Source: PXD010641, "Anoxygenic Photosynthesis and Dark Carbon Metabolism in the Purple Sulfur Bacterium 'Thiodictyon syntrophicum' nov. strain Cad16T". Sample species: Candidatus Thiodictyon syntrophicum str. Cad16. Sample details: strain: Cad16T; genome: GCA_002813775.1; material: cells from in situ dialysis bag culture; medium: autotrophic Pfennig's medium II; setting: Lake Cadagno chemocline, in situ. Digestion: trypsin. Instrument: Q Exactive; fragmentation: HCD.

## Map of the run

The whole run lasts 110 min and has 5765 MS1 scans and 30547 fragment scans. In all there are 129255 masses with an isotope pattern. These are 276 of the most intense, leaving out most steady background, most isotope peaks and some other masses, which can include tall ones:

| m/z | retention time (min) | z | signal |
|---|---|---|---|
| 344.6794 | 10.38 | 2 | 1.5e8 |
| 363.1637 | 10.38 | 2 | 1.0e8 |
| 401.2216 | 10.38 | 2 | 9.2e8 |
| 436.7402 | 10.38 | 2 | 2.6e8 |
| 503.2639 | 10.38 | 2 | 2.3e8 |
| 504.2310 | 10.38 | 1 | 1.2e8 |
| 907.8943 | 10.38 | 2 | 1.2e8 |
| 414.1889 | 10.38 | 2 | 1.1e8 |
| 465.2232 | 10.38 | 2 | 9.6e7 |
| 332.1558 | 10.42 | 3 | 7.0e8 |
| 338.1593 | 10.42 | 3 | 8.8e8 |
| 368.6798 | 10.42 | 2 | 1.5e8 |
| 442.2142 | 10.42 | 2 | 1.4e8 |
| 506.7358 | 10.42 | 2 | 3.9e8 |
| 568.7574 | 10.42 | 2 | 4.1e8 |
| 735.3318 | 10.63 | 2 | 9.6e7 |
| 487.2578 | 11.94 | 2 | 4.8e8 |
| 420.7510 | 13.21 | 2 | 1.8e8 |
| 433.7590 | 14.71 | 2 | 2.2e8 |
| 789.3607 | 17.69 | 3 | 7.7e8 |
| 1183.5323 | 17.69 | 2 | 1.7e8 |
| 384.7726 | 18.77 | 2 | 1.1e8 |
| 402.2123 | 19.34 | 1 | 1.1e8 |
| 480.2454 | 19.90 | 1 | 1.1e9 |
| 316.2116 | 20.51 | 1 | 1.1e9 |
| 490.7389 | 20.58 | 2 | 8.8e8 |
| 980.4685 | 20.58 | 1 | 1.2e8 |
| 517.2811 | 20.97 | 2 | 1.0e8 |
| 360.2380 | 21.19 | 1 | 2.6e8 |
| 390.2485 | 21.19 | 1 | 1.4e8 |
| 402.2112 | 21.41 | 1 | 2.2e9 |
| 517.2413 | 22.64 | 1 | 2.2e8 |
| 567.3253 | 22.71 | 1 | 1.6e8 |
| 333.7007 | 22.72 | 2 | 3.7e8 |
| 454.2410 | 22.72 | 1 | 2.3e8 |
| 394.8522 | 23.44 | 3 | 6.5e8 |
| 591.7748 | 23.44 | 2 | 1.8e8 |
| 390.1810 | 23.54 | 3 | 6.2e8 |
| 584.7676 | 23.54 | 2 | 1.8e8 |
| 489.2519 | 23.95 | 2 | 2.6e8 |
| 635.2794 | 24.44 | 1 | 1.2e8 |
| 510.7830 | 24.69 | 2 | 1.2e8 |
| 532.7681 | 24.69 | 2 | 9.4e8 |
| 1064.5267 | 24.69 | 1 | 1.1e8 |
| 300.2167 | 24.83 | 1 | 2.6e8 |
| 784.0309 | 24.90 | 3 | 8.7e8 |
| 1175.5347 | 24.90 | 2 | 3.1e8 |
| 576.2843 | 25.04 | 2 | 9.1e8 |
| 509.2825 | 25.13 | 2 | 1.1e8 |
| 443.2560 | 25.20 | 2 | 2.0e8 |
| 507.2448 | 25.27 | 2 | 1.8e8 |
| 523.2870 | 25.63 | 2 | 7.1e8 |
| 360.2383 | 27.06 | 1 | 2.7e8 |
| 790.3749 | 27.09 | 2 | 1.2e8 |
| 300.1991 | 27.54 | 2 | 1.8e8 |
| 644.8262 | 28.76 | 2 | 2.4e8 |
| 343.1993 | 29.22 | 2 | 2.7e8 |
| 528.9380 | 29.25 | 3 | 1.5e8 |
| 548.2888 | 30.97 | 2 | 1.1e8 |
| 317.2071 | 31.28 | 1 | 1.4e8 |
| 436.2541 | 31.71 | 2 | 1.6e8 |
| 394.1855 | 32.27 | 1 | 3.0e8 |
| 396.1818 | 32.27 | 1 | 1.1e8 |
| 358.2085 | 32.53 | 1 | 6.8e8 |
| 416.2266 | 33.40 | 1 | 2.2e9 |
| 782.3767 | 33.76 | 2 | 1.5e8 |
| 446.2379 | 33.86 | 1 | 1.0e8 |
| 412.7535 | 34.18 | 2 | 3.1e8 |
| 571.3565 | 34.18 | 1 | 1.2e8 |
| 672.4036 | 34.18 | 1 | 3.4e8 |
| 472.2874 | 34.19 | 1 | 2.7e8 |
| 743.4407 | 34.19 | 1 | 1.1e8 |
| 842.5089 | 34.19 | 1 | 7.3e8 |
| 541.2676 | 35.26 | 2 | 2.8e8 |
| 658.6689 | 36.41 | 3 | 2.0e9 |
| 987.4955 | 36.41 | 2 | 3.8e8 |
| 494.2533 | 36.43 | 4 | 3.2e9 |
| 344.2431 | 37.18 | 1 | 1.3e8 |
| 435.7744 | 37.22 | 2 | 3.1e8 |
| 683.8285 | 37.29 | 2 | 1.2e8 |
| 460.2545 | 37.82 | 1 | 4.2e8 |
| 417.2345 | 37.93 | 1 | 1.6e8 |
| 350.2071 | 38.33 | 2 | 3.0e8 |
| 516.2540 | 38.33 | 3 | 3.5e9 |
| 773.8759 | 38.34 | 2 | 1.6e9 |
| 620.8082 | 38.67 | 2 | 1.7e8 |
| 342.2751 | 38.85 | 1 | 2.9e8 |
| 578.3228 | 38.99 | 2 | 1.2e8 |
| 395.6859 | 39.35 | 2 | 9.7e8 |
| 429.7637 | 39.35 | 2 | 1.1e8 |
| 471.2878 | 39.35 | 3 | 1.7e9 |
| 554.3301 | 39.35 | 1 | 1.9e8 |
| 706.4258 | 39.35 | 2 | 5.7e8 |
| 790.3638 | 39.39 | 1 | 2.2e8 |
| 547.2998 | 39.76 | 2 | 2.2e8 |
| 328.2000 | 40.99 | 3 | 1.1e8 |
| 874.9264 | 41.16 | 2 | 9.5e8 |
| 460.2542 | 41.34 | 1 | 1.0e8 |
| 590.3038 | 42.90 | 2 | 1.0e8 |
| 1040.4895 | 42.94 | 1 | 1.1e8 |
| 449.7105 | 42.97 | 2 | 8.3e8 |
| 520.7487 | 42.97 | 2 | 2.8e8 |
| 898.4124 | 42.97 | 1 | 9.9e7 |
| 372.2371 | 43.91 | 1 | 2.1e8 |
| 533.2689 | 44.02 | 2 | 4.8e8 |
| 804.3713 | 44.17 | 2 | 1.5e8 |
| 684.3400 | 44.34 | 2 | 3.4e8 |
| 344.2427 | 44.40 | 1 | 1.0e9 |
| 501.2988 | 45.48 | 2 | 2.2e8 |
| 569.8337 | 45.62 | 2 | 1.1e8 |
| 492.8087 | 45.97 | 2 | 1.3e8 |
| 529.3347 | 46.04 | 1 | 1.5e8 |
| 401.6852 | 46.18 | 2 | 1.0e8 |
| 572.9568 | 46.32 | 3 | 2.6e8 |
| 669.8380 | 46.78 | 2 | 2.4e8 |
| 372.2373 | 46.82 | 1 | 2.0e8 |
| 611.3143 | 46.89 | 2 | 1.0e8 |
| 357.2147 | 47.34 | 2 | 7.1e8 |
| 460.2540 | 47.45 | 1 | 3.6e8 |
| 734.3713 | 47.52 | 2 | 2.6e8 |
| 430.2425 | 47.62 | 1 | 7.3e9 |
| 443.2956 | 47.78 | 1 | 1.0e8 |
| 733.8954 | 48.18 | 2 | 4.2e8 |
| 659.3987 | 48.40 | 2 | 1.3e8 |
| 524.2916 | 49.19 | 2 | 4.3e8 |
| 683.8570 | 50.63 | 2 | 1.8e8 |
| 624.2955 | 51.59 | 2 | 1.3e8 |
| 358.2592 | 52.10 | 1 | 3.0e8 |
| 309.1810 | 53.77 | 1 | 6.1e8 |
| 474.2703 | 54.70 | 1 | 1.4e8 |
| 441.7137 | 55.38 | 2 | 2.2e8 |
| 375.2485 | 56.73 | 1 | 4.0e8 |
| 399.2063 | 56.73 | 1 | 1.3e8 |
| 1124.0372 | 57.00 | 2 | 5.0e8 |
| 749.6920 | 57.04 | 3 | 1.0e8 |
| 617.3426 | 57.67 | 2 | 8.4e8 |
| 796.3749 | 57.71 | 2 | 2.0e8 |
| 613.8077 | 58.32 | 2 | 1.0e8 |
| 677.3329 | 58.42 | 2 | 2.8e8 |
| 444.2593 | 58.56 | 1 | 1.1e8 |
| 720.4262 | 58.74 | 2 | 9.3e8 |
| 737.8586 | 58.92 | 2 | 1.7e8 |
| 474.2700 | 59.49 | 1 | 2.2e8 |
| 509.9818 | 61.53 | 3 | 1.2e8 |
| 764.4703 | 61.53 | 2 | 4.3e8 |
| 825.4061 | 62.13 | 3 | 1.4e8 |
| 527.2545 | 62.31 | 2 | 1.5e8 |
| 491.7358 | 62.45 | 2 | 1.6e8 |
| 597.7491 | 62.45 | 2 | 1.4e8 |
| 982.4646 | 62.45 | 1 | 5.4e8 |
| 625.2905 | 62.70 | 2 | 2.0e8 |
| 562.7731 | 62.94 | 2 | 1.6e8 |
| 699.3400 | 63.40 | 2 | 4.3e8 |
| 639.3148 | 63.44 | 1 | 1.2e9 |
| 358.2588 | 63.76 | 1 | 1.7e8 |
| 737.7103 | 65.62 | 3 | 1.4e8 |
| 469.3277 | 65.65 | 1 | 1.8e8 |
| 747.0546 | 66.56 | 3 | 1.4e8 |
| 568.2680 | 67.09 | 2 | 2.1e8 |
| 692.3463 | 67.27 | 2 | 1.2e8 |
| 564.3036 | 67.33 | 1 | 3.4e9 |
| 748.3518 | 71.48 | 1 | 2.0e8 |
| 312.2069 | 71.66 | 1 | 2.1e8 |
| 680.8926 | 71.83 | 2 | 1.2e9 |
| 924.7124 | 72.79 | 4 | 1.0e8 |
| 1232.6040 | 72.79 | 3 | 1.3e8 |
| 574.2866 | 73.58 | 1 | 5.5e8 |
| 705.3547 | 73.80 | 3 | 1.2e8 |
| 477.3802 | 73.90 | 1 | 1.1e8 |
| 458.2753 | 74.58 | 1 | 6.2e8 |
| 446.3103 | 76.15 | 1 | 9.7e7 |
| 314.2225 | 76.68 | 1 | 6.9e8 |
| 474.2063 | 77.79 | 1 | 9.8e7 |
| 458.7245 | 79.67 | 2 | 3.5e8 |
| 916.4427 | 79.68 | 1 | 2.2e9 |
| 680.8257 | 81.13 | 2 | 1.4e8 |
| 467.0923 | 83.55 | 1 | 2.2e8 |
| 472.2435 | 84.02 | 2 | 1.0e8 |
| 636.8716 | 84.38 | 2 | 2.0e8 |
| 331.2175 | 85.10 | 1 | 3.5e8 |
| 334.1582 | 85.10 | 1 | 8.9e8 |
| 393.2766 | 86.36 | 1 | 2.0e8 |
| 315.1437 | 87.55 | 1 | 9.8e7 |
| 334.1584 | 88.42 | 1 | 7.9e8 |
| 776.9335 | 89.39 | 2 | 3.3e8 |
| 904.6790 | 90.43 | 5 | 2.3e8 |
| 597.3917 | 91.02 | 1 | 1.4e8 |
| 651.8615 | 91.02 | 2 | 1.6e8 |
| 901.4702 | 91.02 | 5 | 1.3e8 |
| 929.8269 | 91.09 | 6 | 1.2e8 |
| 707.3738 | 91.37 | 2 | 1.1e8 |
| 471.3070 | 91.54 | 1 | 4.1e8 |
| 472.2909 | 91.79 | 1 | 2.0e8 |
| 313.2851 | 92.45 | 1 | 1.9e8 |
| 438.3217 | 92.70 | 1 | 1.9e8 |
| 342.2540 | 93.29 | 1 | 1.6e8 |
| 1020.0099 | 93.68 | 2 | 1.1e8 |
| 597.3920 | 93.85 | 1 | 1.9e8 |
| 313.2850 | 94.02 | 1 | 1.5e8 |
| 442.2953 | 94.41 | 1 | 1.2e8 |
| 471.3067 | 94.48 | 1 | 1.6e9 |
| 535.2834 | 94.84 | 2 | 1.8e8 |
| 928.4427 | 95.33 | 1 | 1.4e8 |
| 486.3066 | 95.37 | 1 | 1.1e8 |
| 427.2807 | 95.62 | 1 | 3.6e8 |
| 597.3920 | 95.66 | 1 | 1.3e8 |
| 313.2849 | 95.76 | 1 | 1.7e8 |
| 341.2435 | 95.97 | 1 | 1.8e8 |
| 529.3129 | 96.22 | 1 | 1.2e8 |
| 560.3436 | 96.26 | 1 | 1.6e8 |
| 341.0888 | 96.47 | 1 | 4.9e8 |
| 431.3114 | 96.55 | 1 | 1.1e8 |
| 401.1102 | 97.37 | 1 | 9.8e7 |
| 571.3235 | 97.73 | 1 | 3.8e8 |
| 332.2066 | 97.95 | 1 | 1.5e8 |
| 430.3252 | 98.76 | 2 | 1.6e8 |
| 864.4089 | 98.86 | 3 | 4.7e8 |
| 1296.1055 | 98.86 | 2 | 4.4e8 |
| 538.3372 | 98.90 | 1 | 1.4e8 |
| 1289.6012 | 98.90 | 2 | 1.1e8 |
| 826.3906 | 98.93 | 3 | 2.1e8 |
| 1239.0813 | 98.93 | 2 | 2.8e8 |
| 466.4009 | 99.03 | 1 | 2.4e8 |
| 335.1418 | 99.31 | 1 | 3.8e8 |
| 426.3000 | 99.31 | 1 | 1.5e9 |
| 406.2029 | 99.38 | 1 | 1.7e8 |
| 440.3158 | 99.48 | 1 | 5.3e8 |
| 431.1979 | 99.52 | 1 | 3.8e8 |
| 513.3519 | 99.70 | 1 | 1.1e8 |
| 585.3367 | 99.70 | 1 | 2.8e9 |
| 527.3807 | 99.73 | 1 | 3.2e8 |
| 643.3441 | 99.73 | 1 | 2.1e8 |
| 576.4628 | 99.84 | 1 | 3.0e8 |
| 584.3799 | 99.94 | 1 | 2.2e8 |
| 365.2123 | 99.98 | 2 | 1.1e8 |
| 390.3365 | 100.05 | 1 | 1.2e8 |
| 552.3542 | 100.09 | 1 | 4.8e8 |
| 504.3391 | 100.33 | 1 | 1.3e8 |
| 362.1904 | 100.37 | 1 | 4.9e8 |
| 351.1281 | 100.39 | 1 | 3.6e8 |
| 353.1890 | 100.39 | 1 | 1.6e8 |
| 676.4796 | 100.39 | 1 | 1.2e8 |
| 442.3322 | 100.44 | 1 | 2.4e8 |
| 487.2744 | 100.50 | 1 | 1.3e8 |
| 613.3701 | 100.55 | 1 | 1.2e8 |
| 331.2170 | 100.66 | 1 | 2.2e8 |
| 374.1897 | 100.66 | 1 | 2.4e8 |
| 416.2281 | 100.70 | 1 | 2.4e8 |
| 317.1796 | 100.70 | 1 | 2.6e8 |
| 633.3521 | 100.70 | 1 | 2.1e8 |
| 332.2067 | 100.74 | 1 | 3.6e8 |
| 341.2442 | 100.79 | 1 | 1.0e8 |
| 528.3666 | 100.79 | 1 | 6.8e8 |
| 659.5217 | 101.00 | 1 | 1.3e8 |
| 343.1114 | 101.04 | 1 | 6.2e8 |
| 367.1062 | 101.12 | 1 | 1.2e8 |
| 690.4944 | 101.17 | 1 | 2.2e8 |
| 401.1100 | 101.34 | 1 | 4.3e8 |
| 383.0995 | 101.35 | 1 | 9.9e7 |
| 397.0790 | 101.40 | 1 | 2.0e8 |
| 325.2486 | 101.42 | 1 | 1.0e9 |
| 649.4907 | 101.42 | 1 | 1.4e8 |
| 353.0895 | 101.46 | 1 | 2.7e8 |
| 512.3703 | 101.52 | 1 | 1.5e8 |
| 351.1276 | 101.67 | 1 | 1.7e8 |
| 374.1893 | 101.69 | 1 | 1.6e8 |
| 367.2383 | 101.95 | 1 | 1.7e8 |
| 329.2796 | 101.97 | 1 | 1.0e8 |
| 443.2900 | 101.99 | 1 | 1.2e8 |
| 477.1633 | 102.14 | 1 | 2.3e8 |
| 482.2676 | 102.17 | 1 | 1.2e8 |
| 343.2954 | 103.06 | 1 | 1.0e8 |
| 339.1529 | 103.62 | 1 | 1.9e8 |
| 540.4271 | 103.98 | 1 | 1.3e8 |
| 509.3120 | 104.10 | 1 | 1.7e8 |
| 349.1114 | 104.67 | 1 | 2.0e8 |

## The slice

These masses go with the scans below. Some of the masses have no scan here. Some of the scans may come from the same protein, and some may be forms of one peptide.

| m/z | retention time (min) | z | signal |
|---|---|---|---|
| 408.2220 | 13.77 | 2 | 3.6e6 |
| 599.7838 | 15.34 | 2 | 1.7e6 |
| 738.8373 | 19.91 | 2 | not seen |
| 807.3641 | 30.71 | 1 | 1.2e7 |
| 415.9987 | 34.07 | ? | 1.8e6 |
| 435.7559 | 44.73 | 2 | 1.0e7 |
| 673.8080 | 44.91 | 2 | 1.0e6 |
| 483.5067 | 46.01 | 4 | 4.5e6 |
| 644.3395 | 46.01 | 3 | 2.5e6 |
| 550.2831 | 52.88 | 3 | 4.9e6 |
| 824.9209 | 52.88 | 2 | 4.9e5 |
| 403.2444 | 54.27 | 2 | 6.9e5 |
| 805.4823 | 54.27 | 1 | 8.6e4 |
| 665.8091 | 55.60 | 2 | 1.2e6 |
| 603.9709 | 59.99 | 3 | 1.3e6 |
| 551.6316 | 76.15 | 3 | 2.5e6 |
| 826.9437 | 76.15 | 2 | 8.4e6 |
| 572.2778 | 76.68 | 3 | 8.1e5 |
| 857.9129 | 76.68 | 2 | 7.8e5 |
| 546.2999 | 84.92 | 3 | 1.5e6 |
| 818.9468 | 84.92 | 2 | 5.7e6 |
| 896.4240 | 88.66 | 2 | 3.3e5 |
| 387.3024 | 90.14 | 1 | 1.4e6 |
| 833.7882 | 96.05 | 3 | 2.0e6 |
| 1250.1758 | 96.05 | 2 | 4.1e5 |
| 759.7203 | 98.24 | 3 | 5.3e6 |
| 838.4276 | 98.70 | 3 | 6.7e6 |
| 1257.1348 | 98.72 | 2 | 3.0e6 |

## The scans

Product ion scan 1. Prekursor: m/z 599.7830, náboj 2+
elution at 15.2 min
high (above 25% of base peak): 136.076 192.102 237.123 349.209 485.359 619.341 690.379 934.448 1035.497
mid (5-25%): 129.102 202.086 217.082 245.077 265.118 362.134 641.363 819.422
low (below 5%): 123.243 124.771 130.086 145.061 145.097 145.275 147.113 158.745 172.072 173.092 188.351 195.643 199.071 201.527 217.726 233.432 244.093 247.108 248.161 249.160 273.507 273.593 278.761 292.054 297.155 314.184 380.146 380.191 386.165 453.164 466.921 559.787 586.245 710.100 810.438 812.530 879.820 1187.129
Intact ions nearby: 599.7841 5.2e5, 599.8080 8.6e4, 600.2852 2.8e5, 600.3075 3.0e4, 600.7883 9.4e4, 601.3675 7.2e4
Likeliest peptide: YTDEAGNVTTK (99%)
From: NYN domain-containing protein (THSYN_27910, A0A2K8UFL8, Candidatus Thiodictyon)
Fragment annotation: 147.113 (y1), 248.161 (y2), 349.209 (y3), 619.341 (y6), 690.379 (y7), 819.422 (y8), 934.448 (y9), 1035.497 (y10), 265.118 (b2), 380.146 (b3), 129.102 (y1-H2O), 130.086 (y1-NH3), 247.108 (b2-H2O), 362.134 (b3-H2O), 237.123 (a2), 172.072 (internal GN), 199.071 (internal TD-H2O), 217.082 (internal TD), 245.077 (internal DE), 136.076 (imm. Y)

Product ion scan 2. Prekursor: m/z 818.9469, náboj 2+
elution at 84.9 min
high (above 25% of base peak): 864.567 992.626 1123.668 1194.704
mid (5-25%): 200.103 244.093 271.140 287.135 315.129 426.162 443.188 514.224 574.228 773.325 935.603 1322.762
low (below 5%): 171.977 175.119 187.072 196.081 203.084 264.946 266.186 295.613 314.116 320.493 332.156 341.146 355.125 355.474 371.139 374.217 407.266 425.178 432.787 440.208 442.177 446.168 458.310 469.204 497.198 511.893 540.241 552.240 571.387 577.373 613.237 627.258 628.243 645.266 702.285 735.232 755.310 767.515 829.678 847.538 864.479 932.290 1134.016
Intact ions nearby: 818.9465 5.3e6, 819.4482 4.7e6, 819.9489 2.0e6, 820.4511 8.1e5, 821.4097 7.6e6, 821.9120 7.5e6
Likeliest peptide: AGDAQAMGAPPVLGLLR (99%)
From: Rap1a immunity protein domain-containing protein (THSYN_23535, A0A2K8UDI5, Candidatus Thiodictyon)
Fragment annotation: 175.119 (y1), 458.310 (y4), 571.387 (y5), 767.515 (y7), 864.567 (y8), 432.787 (y8++), 935.603 (y9), 992.626 (y10), 1123.668 (y11), 1194.704 (y12), 1322.762 (y13), 244.093 (b3), 315.129 (b4), 443.188 (b5), 514.224 (b6), 645.266 (b7), 702.285 (b8), 773.325 (b9), 847.538 (y8-NH3), 425.178 (b5-H2O), 426.162 (b5-NH3), 497.198 (b6-NH3), 627.258 (b7-H2O), 628.243 (b7-NH3), 755.310 (b9-H2O), 287.135 (a4), 187.072 (internal DA), 200.103 (internal AQ), 203.084 (internal AM), 271.140 (internal AQA), 407.266 (internal PPVL), 577.373 (internal PPVLGL)

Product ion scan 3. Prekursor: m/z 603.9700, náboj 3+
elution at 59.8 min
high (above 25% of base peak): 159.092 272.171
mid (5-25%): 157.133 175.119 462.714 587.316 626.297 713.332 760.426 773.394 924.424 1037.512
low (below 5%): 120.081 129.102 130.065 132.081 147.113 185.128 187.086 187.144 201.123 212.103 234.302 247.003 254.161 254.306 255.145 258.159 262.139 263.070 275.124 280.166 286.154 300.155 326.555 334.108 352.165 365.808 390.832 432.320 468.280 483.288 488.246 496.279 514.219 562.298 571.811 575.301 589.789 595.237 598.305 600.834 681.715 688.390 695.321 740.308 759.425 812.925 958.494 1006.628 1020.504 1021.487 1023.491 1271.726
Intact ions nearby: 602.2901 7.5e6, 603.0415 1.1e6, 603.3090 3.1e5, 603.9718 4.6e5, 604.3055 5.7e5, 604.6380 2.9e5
Likeliest peptide: IM[+15.9949]DHISPNLWVTDPR (99%)
From: NYN domain-containing protein (THSYN_27910, A0A2K8UFL8, Candidatus Thiodictyon)
Fragment annotation: 175.119 (y1), 272.171 (y2), 488.246 (y4), 587.316 (y5), 773.394 (y6), 626.297 (b5), 713.332 (b6), 924.424 (b8), 462.714 (b8++), 1037.512 (b9), 254.161 (y2-H2O), 255.145 (y2-NH3), 562.298 (b5-CH4SO), 695.321 (b6-H2O), 598.305 (a5), 201.123 (internal IS), 212.103 (internal PN), 258.159 (internal WV-CO), 263.070 (internal M[+15.9949]D), 286.154 (internal WV), 159.092 (imm. W)

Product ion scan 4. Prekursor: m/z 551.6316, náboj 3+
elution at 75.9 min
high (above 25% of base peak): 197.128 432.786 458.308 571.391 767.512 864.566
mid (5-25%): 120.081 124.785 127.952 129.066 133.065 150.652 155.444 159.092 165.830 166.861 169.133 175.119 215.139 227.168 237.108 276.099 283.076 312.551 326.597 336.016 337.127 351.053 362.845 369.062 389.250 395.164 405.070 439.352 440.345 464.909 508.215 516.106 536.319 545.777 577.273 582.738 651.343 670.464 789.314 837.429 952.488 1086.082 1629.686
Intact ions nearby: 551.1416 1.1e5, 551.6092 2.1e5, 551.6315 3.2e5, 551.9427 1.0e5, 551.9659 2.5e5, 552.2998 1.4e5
Against scan 2, the neutral mass is about 15.99 Da heavier. Recurring here: that scan's y1, y4, y5, y7, y8 and y8++. Moved by the same mass: that scan's b9 to 789.314.
Likeliest peptide: AGDAQAM[+15.9949]GAPPVLGLLR (90%)
From: Rap1a immunity protein domain-containing protein (THSYN_23535, A0A2K8UDI5, Candidatus Thiodictyon)
Fragment annotation: 175.119 (y1), 458.308 (y4), 571.391 (y5), 670.464 (y6), 767.512 (y7), 864.566 (y8), 432.786 (y8++), 129.066 (b2), 789.314 (b9), 169.133 (internal PV-CO), 197.128 (internal PV), 276.099 (internal AM[+15.9949]G)

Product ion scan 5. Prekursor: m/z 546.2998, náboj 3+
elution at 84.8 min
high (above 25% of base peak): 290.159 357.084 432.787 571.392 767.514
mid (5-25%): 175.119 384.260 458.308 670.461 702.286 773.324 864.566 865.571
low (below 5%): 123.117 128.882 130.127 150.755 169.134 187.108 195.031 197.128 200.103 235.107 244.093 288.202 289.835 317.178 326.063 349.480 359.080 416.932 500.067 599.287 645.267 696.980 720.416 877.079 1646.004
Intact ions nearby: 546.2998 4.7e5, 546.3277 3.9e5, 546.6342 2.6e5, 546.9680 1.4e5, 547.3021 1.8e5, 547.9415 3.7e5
Same neutral mass as scan 2, at another charge and at about the same time. Shared peaks include scan 2's b8, b9, y1, y4, y5, y7, y8 and y8++.
Likeliest peptide: AGDAQAMGAPPVLGLLR (99%)
From: Rap1a immunity protein domain-containing protein (THSYN_23535, A0A2K8UDI5, Candidatus Thiodictyon)
Fragment annotation: 175.119 (y1), 288.202 (y2), 458.308 (y4), 571.392 (y5), 670.461 (y6), 767.514 (y7), 384.260 (y7++), 864.566 (y8), 432.787 (y8++), 244.093 (b3), 645.267 (b7), 702.286 (b8), 773.324 (b9), 169.134 (internal PV-CO), 197.128 (internal PV), 200.103 (internal AQ)

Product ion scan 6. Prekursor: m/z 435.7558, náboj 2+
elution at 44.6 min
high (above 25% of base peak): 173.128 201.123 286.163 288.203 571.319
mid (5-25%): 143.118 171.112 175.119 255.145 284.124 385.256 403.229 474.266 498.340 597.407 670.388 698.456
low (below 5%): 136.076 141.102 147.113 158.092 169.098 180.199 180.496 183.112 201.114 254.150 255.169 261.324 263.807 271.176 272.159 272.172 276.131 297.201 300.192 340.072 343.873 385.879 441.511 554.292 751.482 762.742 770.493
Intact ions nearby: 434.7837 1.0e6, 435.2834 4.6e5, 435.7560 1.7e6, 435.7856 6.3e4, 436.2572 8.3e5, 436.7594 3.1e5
Likeliest peptide: SLVPADLR (99%)
From: Glycine cleavage system H protein (gcvH, A0A2K8UCP0, Candidatus Thiodictyon)
Fragment annotation: 175.119 (y1), 288.203 (y2), 403.229 (y3), 474.266 (y4), 571.319 (y5), 286.163 (y5++), 670.388 (y6), 201.123 (b2), 300.192 (b3), 158.092 (y1-NH3), 271.176 (y2-NH3), 554.292 (y5-NH3), 183.112 (b2-H2O), 173.128 (a2), 141.102 (internal PA-CO), 169.098 (internal PA), 284.124 (internal PAD)

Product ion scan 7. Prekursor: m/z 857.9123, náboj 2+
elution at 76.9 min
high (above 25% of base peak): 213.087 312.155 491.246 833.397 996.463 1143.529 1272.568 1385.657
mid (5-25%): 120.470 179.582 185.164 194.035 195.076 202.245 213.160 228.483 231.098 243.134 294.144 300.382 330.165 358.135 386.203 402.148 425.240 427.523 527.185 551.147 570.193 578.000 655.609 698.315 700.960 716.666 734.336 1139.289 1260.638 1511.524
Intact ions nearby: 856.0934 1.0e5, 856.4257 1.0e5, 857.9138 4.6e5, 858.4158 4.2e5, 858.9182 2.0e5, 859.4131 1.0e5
Likeliest peptide: ETVLEFYVNESEQK (99%)
From: NYN domain-containing protein (THSYN_27910, A0A2K8UFL8, Candidatus Thiodictyon)
Fragment annotation: 491.246 (y4), 734.336 (y6), 833.397 (y7), 996.463 (y8), 1143.529 (y9), 1272.568 (y10), 1385.657 (y11), 231.098 (b2), 330.165 (b3), 386.203 (y3-H2O), 213.087 (b2-H2O), 312.155 (b3-H2O), 425.240 (b4-H2O), 185.164 (internal VL-CO), 213.160 (internal VL), 243.134 (internal LE)

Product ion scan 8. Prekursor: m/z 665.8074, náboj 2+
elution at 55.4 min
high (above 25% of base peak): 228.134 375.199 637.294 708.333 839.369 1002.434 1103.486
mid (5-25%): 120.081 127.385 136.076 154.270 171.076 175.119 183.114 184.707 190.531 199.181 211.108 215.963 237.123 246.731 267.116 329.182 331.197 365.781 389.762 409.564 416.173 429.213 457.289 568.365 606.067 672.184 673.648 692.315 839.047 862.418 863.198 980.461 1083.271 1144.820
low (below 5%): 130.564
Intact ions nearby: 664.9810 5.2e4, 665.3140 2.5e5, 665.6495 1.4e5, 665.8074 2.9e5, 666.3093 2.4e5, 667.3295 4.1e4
Likeliest peptide: LNTYMAFDAER (99%)
From: NYN domain-containing protein (THSYN_27910, A0A2K8UFL8, Candidatus Thiodictyon)
Fragment annotation: 175.119 (y1), 375.199 (y3), 637.294 (y5), 708.333 (y6), 839.369 (y7), 1002.434 (y8), 1103.486 (y9), 228.134 (b2), 329.182 (b3), 211.108 (b2-NH3), 120.081 (imm. F), 136.076 (imm. Y)

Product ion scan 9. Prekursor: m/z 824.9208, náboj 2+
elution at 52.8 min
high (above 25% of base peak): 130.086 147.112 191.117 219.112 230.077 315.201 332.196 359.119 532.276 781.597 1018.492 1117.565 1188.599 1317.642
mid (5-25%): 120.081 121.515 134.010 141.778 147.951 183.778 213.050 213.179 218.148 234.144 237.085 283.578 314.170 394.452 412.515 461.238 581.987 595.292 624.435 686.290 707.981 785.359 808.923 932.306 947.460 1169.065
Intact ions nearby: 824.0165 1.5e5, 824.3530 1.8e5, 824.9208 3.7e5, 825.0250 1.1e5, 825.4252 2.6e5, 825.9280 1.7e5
Likeliest peptide: AFIEAVAQYHDAVSK (99%)
From: Rap1a immunity protein domain-containing protein (THSYN_23535, A0A2K8UDI5, Candidatus Thiodictyon)
Fragment annotation: 147.112 (y1), 234.144 (y2), 947.460 (y8), 1018.492 (y9), 1117.565 (y10), 1188.599 (y11), 1317.642 (y12), 219.112 (b2), 332.196 (b3), 461.238 (b4), 532.276 (b5), 130.086 (y1-NH3), 315.201 (y3-H2O), 191.117 (a2), 314.170 (internal IEA), 120.081 (imm. F)

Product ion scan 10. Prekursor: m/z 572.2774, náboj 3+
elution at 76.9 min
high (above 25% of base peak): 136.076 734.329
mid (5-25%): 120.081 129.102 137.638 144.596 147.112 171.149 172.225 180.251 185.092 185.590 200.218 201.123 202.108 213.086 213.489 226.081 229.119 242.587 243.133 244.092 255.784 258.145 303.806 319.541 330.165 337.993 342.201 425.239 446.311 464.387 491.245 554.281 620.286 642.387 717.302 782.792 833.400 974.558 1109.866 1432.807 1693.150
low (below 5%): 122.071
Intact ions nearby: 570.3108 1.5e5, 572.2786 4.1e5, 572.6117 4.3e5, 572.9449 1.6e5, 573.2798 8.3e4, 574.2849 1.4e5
Same neutral mass as scan 7, in a different charge state and at about the same time. Shared peaks include that scan's b3, y4, y6 and y7.
Likeliest peptide: ETVLEFYVNESEQK (90%)
From: NYN domain-containing protein (THSYN_27910, A0A2K8UFL8, Candidatus Thiodictyon)
Fragment annotation: 147.112 (y1), 491.245 (y4), 620.286 (y5), 734.329 (y6), 833.400 (y7), 330.165 (b3), 129.102 (y1-H2O), 258.145 (y2-NH3), 717.302 (y6-NH3), 213.086 (b2-H2O), 425.239 (b4-H2O), 554.281 (b5-H2O), 201.123 (internal TV), 226.081 (internal NE-H2O), 243.133 (internal LE), 244.092 (internal NE), 342.201 (internal VLE), 120.081 (imm. F), 136.076 (imm. Y)

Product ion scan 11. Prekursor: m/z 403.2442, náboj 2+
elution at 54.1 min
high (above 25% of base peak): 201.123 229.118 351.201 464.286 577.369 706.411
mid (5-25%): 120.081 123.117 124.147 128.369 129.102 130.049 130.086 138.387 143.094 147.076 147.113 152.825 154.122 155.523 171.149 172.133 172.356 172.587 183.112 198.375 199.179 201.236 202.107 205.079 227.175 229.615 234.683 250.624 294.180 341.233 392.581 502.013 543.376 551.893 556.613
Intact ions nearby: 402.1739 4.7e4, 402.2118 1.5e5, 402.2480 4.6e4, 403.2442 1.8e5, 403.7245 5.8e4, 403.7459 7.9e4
Likeliest peptide: VELIGFK (99%)
From: NYN domain-containing protein (THSYN_27910, A0A2K8UFL8, Candidatus Thiodictyon)
Fragment annotation: 147.113 (y1), 294.180 (y2), 351.201 (y3), 464.286 (y4), 577.369 (y5), 706.411 (y6), 229.118 (b2), 129.102 (y1-H2O), 130.086 (y1-NH3), 201.123 (a2), 199.179 (internal LI-CO), 227.175 (internal LI), 120.081 (imm. F)

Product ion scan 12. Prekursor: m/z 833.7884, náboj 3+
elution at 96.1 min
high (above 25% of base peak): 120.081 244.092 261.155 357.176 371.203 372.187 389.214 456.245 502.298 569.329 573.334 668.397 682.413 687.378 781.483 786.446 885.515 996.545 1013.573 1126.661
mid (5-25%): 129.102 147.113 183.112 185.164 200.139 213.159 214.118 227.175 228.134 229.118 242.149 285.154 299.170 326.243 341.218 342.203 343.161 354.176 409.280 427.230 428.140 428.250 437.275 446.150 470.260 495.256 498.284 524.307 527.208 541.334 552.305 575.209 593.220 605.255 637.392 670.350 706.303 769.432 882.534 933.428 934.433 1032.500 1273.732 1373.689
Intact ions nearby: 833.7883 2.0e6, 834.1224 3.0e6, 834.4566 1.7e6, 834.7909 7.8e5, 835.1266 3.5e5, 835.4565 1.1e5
Likeliest peptide: LDQVLLVTGDGDFIQVVNALQNK (99%)
From: NYN domain-containing protein (THSYN_27910, A0A2K8UFL8, Candidatus Thiodictyon)
Fragment annotation: 147.113 (y1), 261.155 (y2), 389.214 (y3), 502.298 (y4), 573.334 (y5), 687.378 (y6), 786.446 (y7), 885.515 (y8), 1013.573 (y9), 1126.661 (y10), 1273.732 (y11), 229.118 (b2), 357.176 (b3), 456.245 (b4), 569.329 (b5), 682.413 (b6), 781.483 (b7), 882.534 (b8), 1373.689 (b13), 129.102 (y1-H2O), 371.203 (y3-H2O), 372.187 (y3-NH3), 670.350 (y6-NH3), 996.545 (y9-NH3), 552.305 (b5-NH3), 428.250 (a4), 541.334 (a5), 185.164 (internal VL-CO), 200.139 (internal QV-CO), 213.159 (internal VL), 214.118 (internal VN), 227.175 (internal LL), 228.134 (internal QV), 242.149 (internal IQ), 244.092 (internal DQ), 285.154 (internal VNA), 299.170 (internal NAL), 326.243 (internal VLL), 341.218 (internal QVL), 343.161 (internal DQV), 427.230 (internal NALQ), 120.081 (imm. F)

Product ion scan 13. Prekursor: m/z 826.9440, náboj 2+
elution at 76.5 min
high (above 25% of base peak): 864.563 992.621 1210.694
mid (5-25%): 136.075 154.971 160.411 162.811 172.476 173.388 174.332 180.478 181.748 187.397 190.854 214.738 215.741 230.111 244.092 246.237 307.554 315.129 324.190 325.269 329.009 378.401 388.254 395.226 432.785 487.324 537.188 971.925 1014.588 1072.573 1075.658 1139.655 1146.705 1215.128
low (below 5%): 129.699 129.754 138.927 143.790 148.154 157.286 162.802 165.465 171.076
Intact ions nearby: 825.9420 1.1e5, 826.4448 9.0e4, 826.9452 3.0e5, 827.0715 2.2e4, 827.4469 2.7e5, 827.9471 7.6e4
Relative to scan 2, this peptide measures about 15.99 Da heavier. Shared peaks include scan 2's b3, b4, y8, y8++ and y10. Moved by the same mass: scan 2's y11 to 1139.655, y12 to 1210.694.
Likeliest peptide: AGDAQAM[+15.9949]GAPPVLGLLR (90%)
From: Rap1a immunity protein domain-containing protein (THSYN_23535, A0A2K8UDI5, Candidatus Thiodictyon)
Fragment annotation: 864.563 (y8), 432.785 (y8++), 992.621 (y10), 1139.655 (y11), 1210.694 (y12), 244.092 (b3), 315.129 (b4), 1075.658 (y11-CH4SO)

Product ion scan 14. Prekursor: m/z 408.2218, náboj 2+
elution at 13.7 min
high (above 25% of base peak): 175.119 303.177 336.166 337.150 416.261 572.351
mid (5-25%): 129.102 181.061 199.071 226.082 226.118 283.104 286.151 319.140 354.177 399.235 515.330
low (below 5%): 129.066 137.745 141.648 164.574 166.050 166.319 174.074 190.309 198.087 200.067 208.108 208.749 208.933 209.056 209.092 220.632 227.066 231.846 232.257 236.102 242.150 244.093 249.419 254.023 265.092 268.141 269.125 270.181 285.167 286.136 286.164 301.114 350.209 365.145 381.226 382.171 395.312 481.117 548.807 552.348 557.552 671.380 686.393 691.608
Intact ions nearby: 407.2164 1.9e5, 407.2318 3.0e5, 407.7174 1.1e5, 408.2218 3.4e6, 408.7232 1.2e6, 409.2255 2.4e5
Likeliest peptide: ENGVLQR (99%)
From: NYN domain-containing protein (THSYN_27910, A0A2K8UFL8, Candidatus Thiodictyon)
Fragment annotation: 175.119 (y1), 303.177 (y2), 416.261 (y3), 515.330 (y4), 572.351 (y5), 686.393 (y6), 244.093 (b2), 301.114 (b3), 285.167 (y2-H2O), 286.151 (y2-NH3), 399.235 (y3-NH3), 226.082 (b2-H2O), 227.066 (b2-NH3), 283.104 (b3-H2O), 382.171 (b4-H2O), 242.150 (internal LQ), 270.181 (internal GVL)

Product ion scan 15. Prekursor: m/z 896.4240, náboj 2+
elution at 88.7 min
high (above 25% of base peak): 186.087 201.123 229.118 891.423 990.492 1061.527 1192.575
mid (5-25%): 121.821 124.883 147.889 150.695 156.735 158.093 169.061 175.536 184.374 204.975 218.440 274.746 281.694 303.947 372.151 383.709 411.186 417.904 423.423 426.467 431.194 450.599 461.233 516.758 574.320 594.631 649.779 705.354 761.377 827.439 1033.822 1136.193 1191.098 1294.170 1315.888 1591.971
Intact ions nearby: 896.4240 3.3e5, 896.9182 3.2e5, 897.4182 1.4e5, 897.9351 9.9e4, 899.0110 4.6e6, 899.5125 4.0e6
Likeliest peptide: ANADLDMAVDAMLQADK (90%)
From: NYN domain-containing protein (THSYN_27910, A0A2K8UFL8, Candidatus Thiodictyon)
Fragment annotation: 461.233 (y4), 574.320 (y5), 705.354 (y6), 891.423 (y8), 990.492 (y9), 1061.527 (y10), 1192.575 (y11), 186.087 (b2), 372.151 (b4), 169.061 (b2-NH3), 158.093 (a2), 201.123 (internal DL-CO), 229.118 (internal DL), 431.194 (internal LDMA)

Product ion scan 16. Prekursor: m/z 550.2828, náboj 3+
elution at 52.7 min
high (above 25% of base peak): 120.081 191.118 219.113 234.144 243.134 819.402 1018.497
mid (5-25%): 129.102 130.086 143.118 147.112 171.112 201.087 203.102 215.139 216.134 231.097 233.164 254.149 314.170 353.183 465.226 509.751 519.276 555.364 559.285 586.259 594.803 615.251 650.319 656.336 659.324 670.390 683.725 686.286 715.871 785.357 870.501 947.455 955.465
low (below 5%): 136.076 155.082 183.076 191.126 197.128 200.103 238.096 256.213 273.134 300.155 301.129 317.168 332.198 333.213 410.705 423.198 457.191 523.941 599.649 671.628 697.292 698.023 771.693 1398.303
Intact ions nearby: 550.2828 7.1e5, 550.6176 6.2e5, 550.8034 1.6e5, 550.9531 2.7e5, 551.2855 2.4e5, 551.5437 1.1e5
Same neutral mass as scan 9, at another charge and at about the same time. Recurring here: that scan's b2, b3, y1, y2, y8 and y9.
Likeliest peptide: AFIEAVAQYHDAVSK (99%)
From: Rap1a immunity protein domain-containing protein (THSYN_23535, A0A2K8UDI5, Candidatus Thiodictyon)
Fragment annotation: 147.112 (y1), 234.144 (y2), 333.213 (y3), 519.276 (y5), 656.336 (y6), 819.402 (y7), 947.455 (y8), 1018.497 (y9), 509.751 (y9++), 559.285 (y10++), 594.803 (y11++), 659.324 (y12++), 715.871 (y13++), 219.113 (b2), 332.198 (b3), 129.102 (y1-H2O), 130.086 (y1-NH3), 216.134 (y2-H2O), 465.226 (y8-H2O++), 650.319 (y12-H2O++), 191.118 (a2), 143.118 (internal AV-CO), 171.112 (internal AV), 183.076 (internal EA-H2O), 200.103 (internal AQ), 201.087 (internal EA), 215.139 (internal IE-CO), 243.134 (internal IE), 273.134 (internal YH-CO), 300.155 (internal EAV), 301.129 (internal YH), 314.170 (internal IEA), 423.198 (internal HDAV), 120.081 (imm. F), 136.076 (imm. Y)

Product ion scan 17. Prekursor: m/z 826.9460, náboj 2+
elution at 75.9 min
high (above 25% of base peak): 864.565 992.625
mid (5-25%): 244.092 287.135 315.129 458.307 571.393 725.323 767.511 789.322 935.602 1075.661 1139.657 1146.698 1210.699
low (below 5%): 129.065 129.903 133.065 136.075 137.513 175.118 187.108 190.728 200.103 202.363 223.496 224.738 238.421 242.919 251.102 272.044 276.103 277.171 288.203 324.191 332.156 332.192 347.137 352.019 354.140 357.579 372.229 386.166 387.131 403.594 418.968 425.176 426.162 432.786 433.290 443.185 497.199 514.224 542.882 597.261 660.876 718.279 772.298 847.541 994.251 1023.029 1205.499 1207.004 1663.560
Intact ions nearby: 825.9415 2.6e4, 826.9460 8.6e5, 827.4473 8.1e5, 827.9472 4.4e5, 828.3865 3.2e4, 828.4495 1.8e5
Same precursor as scan 13. Shared peaks include that scan's b3, b4, y8, y8++, y10, y11 and y12.
Likeliest peptide: AGDAQAM[+15.9949]GAPPVLGLLR (99%)
From: Rap1a immunity protein domain-containing protein (THSYN_23535, A0A2K8UDI5, Candidatus Thiodictyon)
Fragment annotation: 175.118 (y1), 288.203 (y2), 458.307 (y4), 571.393 (y5), 767.511 (y7), 864.565 (y8), 432.786 (y8++), 935.602 (y9), 992.625 (y10), 1139.657 (y11), 1210.699 (y12), 129.065 (b2), 244.092 (b3), 315.129 (b4), 443.185 (b5), 514.224 (b6), 718.279 (b8), 789.322 (b9), 847.541 (y8-NH3), 1075.661 (y11-CH4SO), 1146.698 (y12-CH4SO), 425.176 (b5-H2O), 426.162 (b5-NH3), 497.199 (b6-NH3), 597.261 (b7-CH4SO), 725.323 (b9-CH4SO), 772.298 (b9-NH3), 287.135 (a4), 200.103 (internal AQ), 276.103 (internal AM[+15.9949]G), 347.137 (internal QAM[+15.9949]), 386.166 (internal DAQA), 433.290 (y8++ iso1)

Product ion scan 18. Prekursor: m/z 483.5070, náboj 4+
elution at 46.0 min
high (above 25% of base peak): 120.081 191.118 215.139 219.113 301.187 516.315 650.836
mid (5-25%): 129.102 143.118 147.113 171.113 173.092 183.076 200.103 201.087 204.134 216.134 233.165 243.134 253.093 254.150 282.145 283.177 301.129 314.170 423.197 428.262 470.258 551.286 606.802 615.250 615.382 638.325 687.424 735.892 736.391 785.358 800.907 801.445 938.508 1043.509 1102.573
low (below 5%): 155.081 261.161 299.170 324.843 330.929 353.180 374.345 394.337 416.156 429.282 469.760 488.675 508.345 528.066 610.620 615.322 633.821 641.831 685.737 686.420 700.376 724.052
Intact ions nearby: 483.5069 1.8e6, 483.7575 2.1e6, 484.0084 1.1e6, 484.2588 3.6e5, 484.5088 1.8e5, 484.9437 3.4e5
Against scan 9, this peptide measures about 282.17 Da heavier. The peaks in common include scan 9's b2 and y1. Shifted by that mass: scan 9's y2 to 516.315 (y5 here).
Likeliest peptide: AFIEAVAQYHDAVSKPGK (99%)
From: Rap1a immunity protein domain-containing protein (THSYN_23535, A0A2K8UDI5, Candidatus Thiodictyon)
Fragment annotation: 147.113 (y1), 204.134 (y2), 301.187 (y3), 429.282 (y4), 516.315 (y5), 615.382 (y6), 686.420 (y7), 801.445 (y8), 938.508 (y9), 469.760 (y9++), 551.286 (y10++), 615.322 (y11++), 650.836 (y12++), 700.376 (y13++), 735.892 (y14++), 219.113 (b2), 129.102 (y1-H2O), 283.177 (y3-H2O), 606.802 (y11-NH3++), 641.831 (y12-H2O++), 191.118 (a2), 143.118 (internal AV-CO), 155.081 (internal PG), 171.113 (internal AV), 173.092 (internal EA-CO), 183.076 (internal EA-H2O), 200.103 (internal AQ), 201.087 (internal EA), 215.139 (internal IE-CO), 216.134 (internal SK), 233.165 (internal FI-CO), 243.134 (internal IE), 253.093 (internal HD), 261.161 (internal FI), 299.170 (internal VAQ), 301.129 (internal YH), 314.170 (internal IEA), 416.156 (internal YHD), 423.197 (internal HDAV), 120.081 (imm. F), 736.391 (y14++ iso1)

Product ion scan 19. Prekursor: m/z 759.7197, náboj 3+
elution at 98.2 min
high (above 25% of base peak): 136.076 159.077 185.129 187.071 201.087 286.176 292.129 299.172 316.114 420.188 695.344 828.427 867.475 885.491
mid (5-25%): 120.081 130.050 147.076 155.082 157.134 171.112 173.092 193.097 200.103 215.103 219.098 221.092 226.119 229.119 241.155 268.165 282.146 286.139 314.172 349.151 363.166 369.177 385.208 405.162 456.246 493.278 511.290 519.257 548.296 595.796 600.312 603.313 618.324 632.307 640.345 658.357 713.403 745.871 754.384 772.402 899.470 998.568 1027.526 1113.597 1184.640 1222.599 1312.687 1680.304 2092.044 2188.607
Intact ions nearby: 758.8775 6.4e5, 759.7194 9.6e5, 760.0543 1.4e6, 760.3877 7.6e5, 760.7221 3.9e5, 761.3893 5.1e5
Likeliest peptide: LATPGAFGGLLDAAGYQAVVDAEA (99%)
From: Glycine cleavage system H protein (gcvH, A0A2K8UCP0, Candidatus Thiodictyon)
Fragment annotation: 219.098 (y2), 405.162 (y4), 185.129 (b2), 286.176 (b3), 511.290 (b6), 658.357 (b7), 772.402 (b9), 885.491 (b10), 998.568 (b11), 1113.597 (b12), 1184.640 (b13), 1312.687 (b15), 201.087 (y2-H2O), 268.165 (b3-H2O), 493.278 (b6-H2O), 640.345 (b7-H2O), 754.384 (b9-H2O), 867.475 (b10-H2O), 157.134 (a2), 155.082 (internal PG), 159.077 (internal DA-CO), 171.112 (internal GL), 173.092 (internal AT), 187.071 (internal DA), 193.097 (internal GY-CO), 200.103 (internal QA), 215.103 (internal VD), 221.092 (internal GY), 226.119 (internal PGA), 229.119 (internal LD), 286.139 (internal VDA), 292.129 (internal YQ), 299.172 (internal QAV), 314.172 (internal VVD), 316.114 (internal DAE), 349.151 (internal GYQ), 363.166 (internal YQA), 385.208 (internal AVVD), 420.188 (internal AGYQ), 120.081 (imm. F), 136.076 (imm. Y)

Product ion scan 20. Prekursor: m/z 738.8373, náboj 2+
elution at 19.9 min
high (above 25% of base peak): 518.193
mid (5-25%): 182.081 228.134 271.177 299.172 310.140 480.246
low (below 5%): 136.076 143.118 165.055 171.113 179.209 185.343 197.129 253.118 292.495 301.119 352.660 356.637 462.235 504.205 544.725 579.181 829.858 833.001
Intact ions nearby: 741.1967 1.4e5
Likeliest peptide: no peptide assigned

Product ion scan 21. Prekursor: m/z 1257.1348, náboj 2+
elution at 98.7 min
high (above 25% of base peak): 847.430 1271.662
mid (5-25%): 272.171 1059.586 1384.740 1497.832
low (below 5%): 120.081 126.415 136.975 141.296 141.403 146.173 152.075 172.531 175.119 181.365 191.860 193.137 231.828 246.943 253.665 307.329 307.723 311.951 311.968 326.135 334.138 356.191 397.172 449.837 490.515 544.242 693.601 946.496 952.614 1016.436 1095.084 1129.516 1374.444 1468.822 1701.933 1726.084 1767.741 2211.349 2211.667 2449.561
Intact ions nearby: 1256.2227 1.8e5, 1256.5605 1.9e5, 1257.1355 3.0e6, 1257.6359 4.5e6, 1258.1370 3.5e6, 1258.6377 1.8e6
Likeliest peptide: EVDAFYSGFLIPDLVPVSYEPR (90%)
From: NYN domain-containing protein (THSYN_27910, A0A2K8UFL8, Candidatus Thiodictyon)
Fragment annotation: 175.119 (y1), 272.171 (y2), 847.430 (y7), 946.496 (y8), 1059.586 (y9), 1271.662 (y11), 1384.740 (y12), 1497.832 (y13), 1701.933 (y15), 1016.436 (b9), 1129.516 (b10), 326.135 (b3-H2O), 397.172 (b4-H2O), 544.242 (b5-H2O), 334.138 (internal DAF), 120.081 (imm. F)

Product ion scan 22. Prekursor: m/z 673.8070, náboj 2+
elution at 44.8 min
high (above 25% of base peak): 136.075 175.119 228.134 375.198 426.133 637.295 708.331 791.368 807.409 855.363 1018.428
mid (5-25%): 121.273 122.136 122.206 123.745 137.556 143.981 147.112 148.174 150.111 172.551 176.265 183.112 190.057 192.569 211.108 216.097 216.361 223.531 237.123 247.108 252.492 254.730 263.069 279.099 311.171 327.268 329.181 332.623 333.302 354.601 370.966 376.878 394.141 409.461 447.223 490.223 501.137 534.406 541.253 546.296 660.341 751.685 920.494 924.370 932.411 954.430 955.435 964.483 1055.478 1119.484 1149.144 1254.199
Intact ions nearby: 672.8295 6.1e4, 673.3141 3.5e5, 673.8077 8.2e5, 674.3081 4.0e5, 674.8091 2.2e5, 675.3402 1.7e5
Compared with scan 8, this peptide measures about 16.00 Da heavier. Shared peaks include that scan's b2, b3, y1, y3, y5 and y6. Moved by the same mass: that scan's y7 to 855.363, y8 to 1018.428, y9 to 1119.484.
Likeliest peptide: LNTYM[+15.9949]AFDAER (99%)
From: NYN domain-containing protein (THSYN_27910, A0A2K8UFL8, Candidatus Thiodictyon)
Fragment annotation: 175.119 (y1), 375.198 (y3), 490.223 (y4), 637.295 (y5), 708.331 (y6), 855.363 (y7), 1018.428 (y8), 1119.484 (y9), 228.134 (b2), 329.181 (b3), 791.368 (y7-CH4SO), 954.430 (y8-CH4SO), 1055.478 (y9-CH4SO), 211.108 (b2-NH3), 311.171 (b3-H2O), 216.097 (internal NT), 136.075 (imm. Y), 955.435 (y8-CH4SO iso1)

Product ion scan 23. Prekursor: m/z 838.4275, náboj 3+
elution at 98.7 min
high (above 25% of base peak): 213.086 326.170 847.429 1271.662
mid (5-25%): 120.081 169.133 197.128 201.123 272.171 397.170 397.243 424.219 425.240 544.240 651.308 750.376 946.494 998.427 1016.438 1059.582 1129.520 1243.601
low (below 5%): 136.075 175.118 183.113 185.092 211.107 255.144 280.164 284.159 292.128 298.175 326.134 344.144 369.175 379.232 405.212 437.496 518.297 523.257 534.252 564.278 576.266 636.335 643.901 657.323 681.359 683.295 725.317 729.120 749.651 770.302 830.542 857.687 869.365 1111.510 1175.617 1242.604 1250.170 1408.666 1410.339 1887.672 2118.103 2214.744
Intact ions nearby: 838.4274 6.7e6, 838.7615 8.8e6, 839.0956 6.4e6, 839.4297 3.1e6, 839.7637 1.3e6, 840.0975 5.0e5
Same neutral mass as scan 21, at another charge and at about the same time. Recurring here: that scan's b9, b10, y1, y2, y7, y8, y9 and y11.
Likeliest peptide: EVDAFYSGFLIPDLVPVSYEPR (99%)
From: NYN domain-containing protein (THSYN_27910, A0A2K8UFL8, Candidatus Thiodictyon)
Fragment annotation: 175.118 (y1), 272.171 (y2), 564.278 (y4), 651.308 (y5), 750.376 (y6), 847.429 (y7), 424.219 (y7++), 946.494 (y8), 1059.582 (y9), 1271.662 (y11), 636.335 (y11++), 344.144 (b3), 725.317 (b6), 869.365 (b8), 1016.438 (b9), 1129.520 (b10), 1242.604 (b11), 255.144 (y2-NH3), 211.107 (b2-H2O), 326.134 (b3-H2O), 397.170 (b4-H2O), 544.240 (b5-H2O), 998.427 (b9-H2O), 1111.510 (b10-H2O), 201.123 (a2), 169.133 (internal VP-CO), 185.092 (internal PD-CO), 197.128 (internal VP), 213.086 (internal PD), 284.159 (internal PVS), 292.128 (internal SGF), 326.170 (internal IPD), 405.212 (internal SGFL), 425.240 (internal PDLV), 576.266 (internal PVSYE), 120.081 (imm. F), 136.075 (imm. Y)

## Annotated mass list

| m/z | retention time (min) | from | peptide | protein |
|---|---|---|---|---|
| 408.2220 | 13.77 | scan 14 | ENGVLQR | NYN domain-containing protein (A0A2K8UFL8) |
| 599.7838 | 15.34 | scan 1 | YTDEAGNVTTK | NYN domain-containing protein (A0A2K8UFL8) |
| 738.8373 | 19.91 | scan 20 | unassigned | - |
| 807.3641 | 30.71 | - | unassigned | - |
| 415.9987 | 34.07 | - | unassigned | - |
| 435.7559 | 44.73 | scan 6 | SLVPADLR | gcvH |
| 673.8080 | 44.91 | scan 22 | LNTYM[+15.9949]AFDAER | NYN domain-containing protein (A0A2K8UFL8) |
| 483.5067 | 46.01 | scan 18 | AFIEAVAQYHDAVSKPGK | Rap1a immunity protein domain-containing protein (A0A2K8UDI5) |
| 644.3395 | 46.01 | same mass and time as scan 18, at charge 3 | AFIEAVAQYHDAVSKPGK | Rap1a immunity protein domain-containing protein (A0A2K8UDI5) |
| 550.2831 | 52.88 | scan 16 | AFIEAVAQYHDAVSK | Rap1a immunity protein domain-containing protein (A0A2K8UDI5) |
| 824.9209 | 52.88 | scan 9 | AFIEAVAQYHDAVSK | Rap1a immunity protein domain-containing protein (A0A2K8UDI5) |
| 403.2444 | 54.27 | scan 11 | VELIGFK | NYN domain-containing protein (A0A2K8UFL8) |
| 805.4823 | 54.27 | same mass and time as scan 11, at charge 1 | VELIGFK | NYN domain-containing protein (A0A2K8UFL8) |
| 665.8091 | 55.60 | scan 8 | LNTYMAFDAER | NYN domain-containing protein (A0A2K8UFL8) |
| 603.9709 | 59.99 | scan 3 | IM[+15.9949]DHISPNLWVTDPR | NYN domain-containing protein (A0A2K8UFL8) |
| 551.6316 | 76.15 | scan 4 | AGDAQAM[+15.9949]GAPPVLGLLR | Rap1a immunity protein domain-containing protein (A0A2K8UDI5) |
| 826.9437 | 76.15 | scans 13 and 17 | AGDAQAM[+15.9949]GAPPVLGLLR | Rap1a immunity protein domain-containing protein (A0A2K8UDI5) |
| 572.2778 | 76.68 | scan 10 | ETVLEFYVNESEQK | NYN domain-containing protein (A0A2K8UFL8) |
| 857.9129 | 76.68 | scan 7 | ETVLEFYVNESEQK | NYN domain-containing protein (A0A2K8UFL8) |
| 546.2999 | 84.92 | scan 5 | AGDAQAMGAPPVLGLLR | Rap1a immunity protein domain-containing protein (A0A2K8UDI5) |
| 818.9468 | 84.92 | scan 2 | AGDAQAMGAPPVLGLLR | Rap1a immunity protein domain-containing protein (A0A2K8UDI5) |
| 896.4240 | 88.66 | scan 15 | ANADLDMAVDAMLQADK | NYN domain-containing protein (A0A2K8UFL8) |
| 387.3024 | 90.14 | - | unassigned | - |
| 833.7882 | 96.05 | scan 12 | LDQVLLVTGDGDFIQVVNALQNK | NYN domain-containing protein (A0A2K8UFL8) |
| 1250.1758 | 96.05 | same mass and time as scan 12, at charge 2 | LDQVLLVTGDGDFIQVVNALQNK | NYN domain-containing protein (A0A2K8UFL8) |
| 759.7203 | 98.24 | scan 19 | LATPGAFGGLLDAAGYQAVVDAEA | gcvH |
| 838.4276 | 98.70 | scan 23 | EVDAFYSGFLIPDLVPVSYEPR | NYN domain-containing protein (A0A2K8UFL8) |
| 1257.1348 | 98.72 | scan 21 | EVDAFYSGFLIPDLVPVSYEPR | NYN domain-containing protein (A0A2K8UFL8) |

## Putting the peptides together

- Scans 1, 3, 7, 8, 10, 11, 12, 14, 15, 21, 22 and 23: 9 peptides of NYN domain-containing protein (THSYN_27910, A0A2K8UFL8, Candidatus Thiodictyon). These scans cover residues 36-53, 86-136, 140-146, 155-176, 204-218 and 247-260 of its 277 residues.
- Scans 2, 4, 5, 9, 13, 16, 17 and 18: 3 peptides of Rap1a immunity protein domain-containing protein (THSYN_23535, A0A2K8UDI5, Candidatus Thiodictyon). These scans cover residues 62-79 and 107-123 of its 133 residues.
- Scans 6 and 19: 2 peptides of Glycine cleavage system H protein (gcvH, A0A2K8UCP0, Candidatus Thiodictyon). These scans cover residues 2-9 and 107-130 of its 130 residues.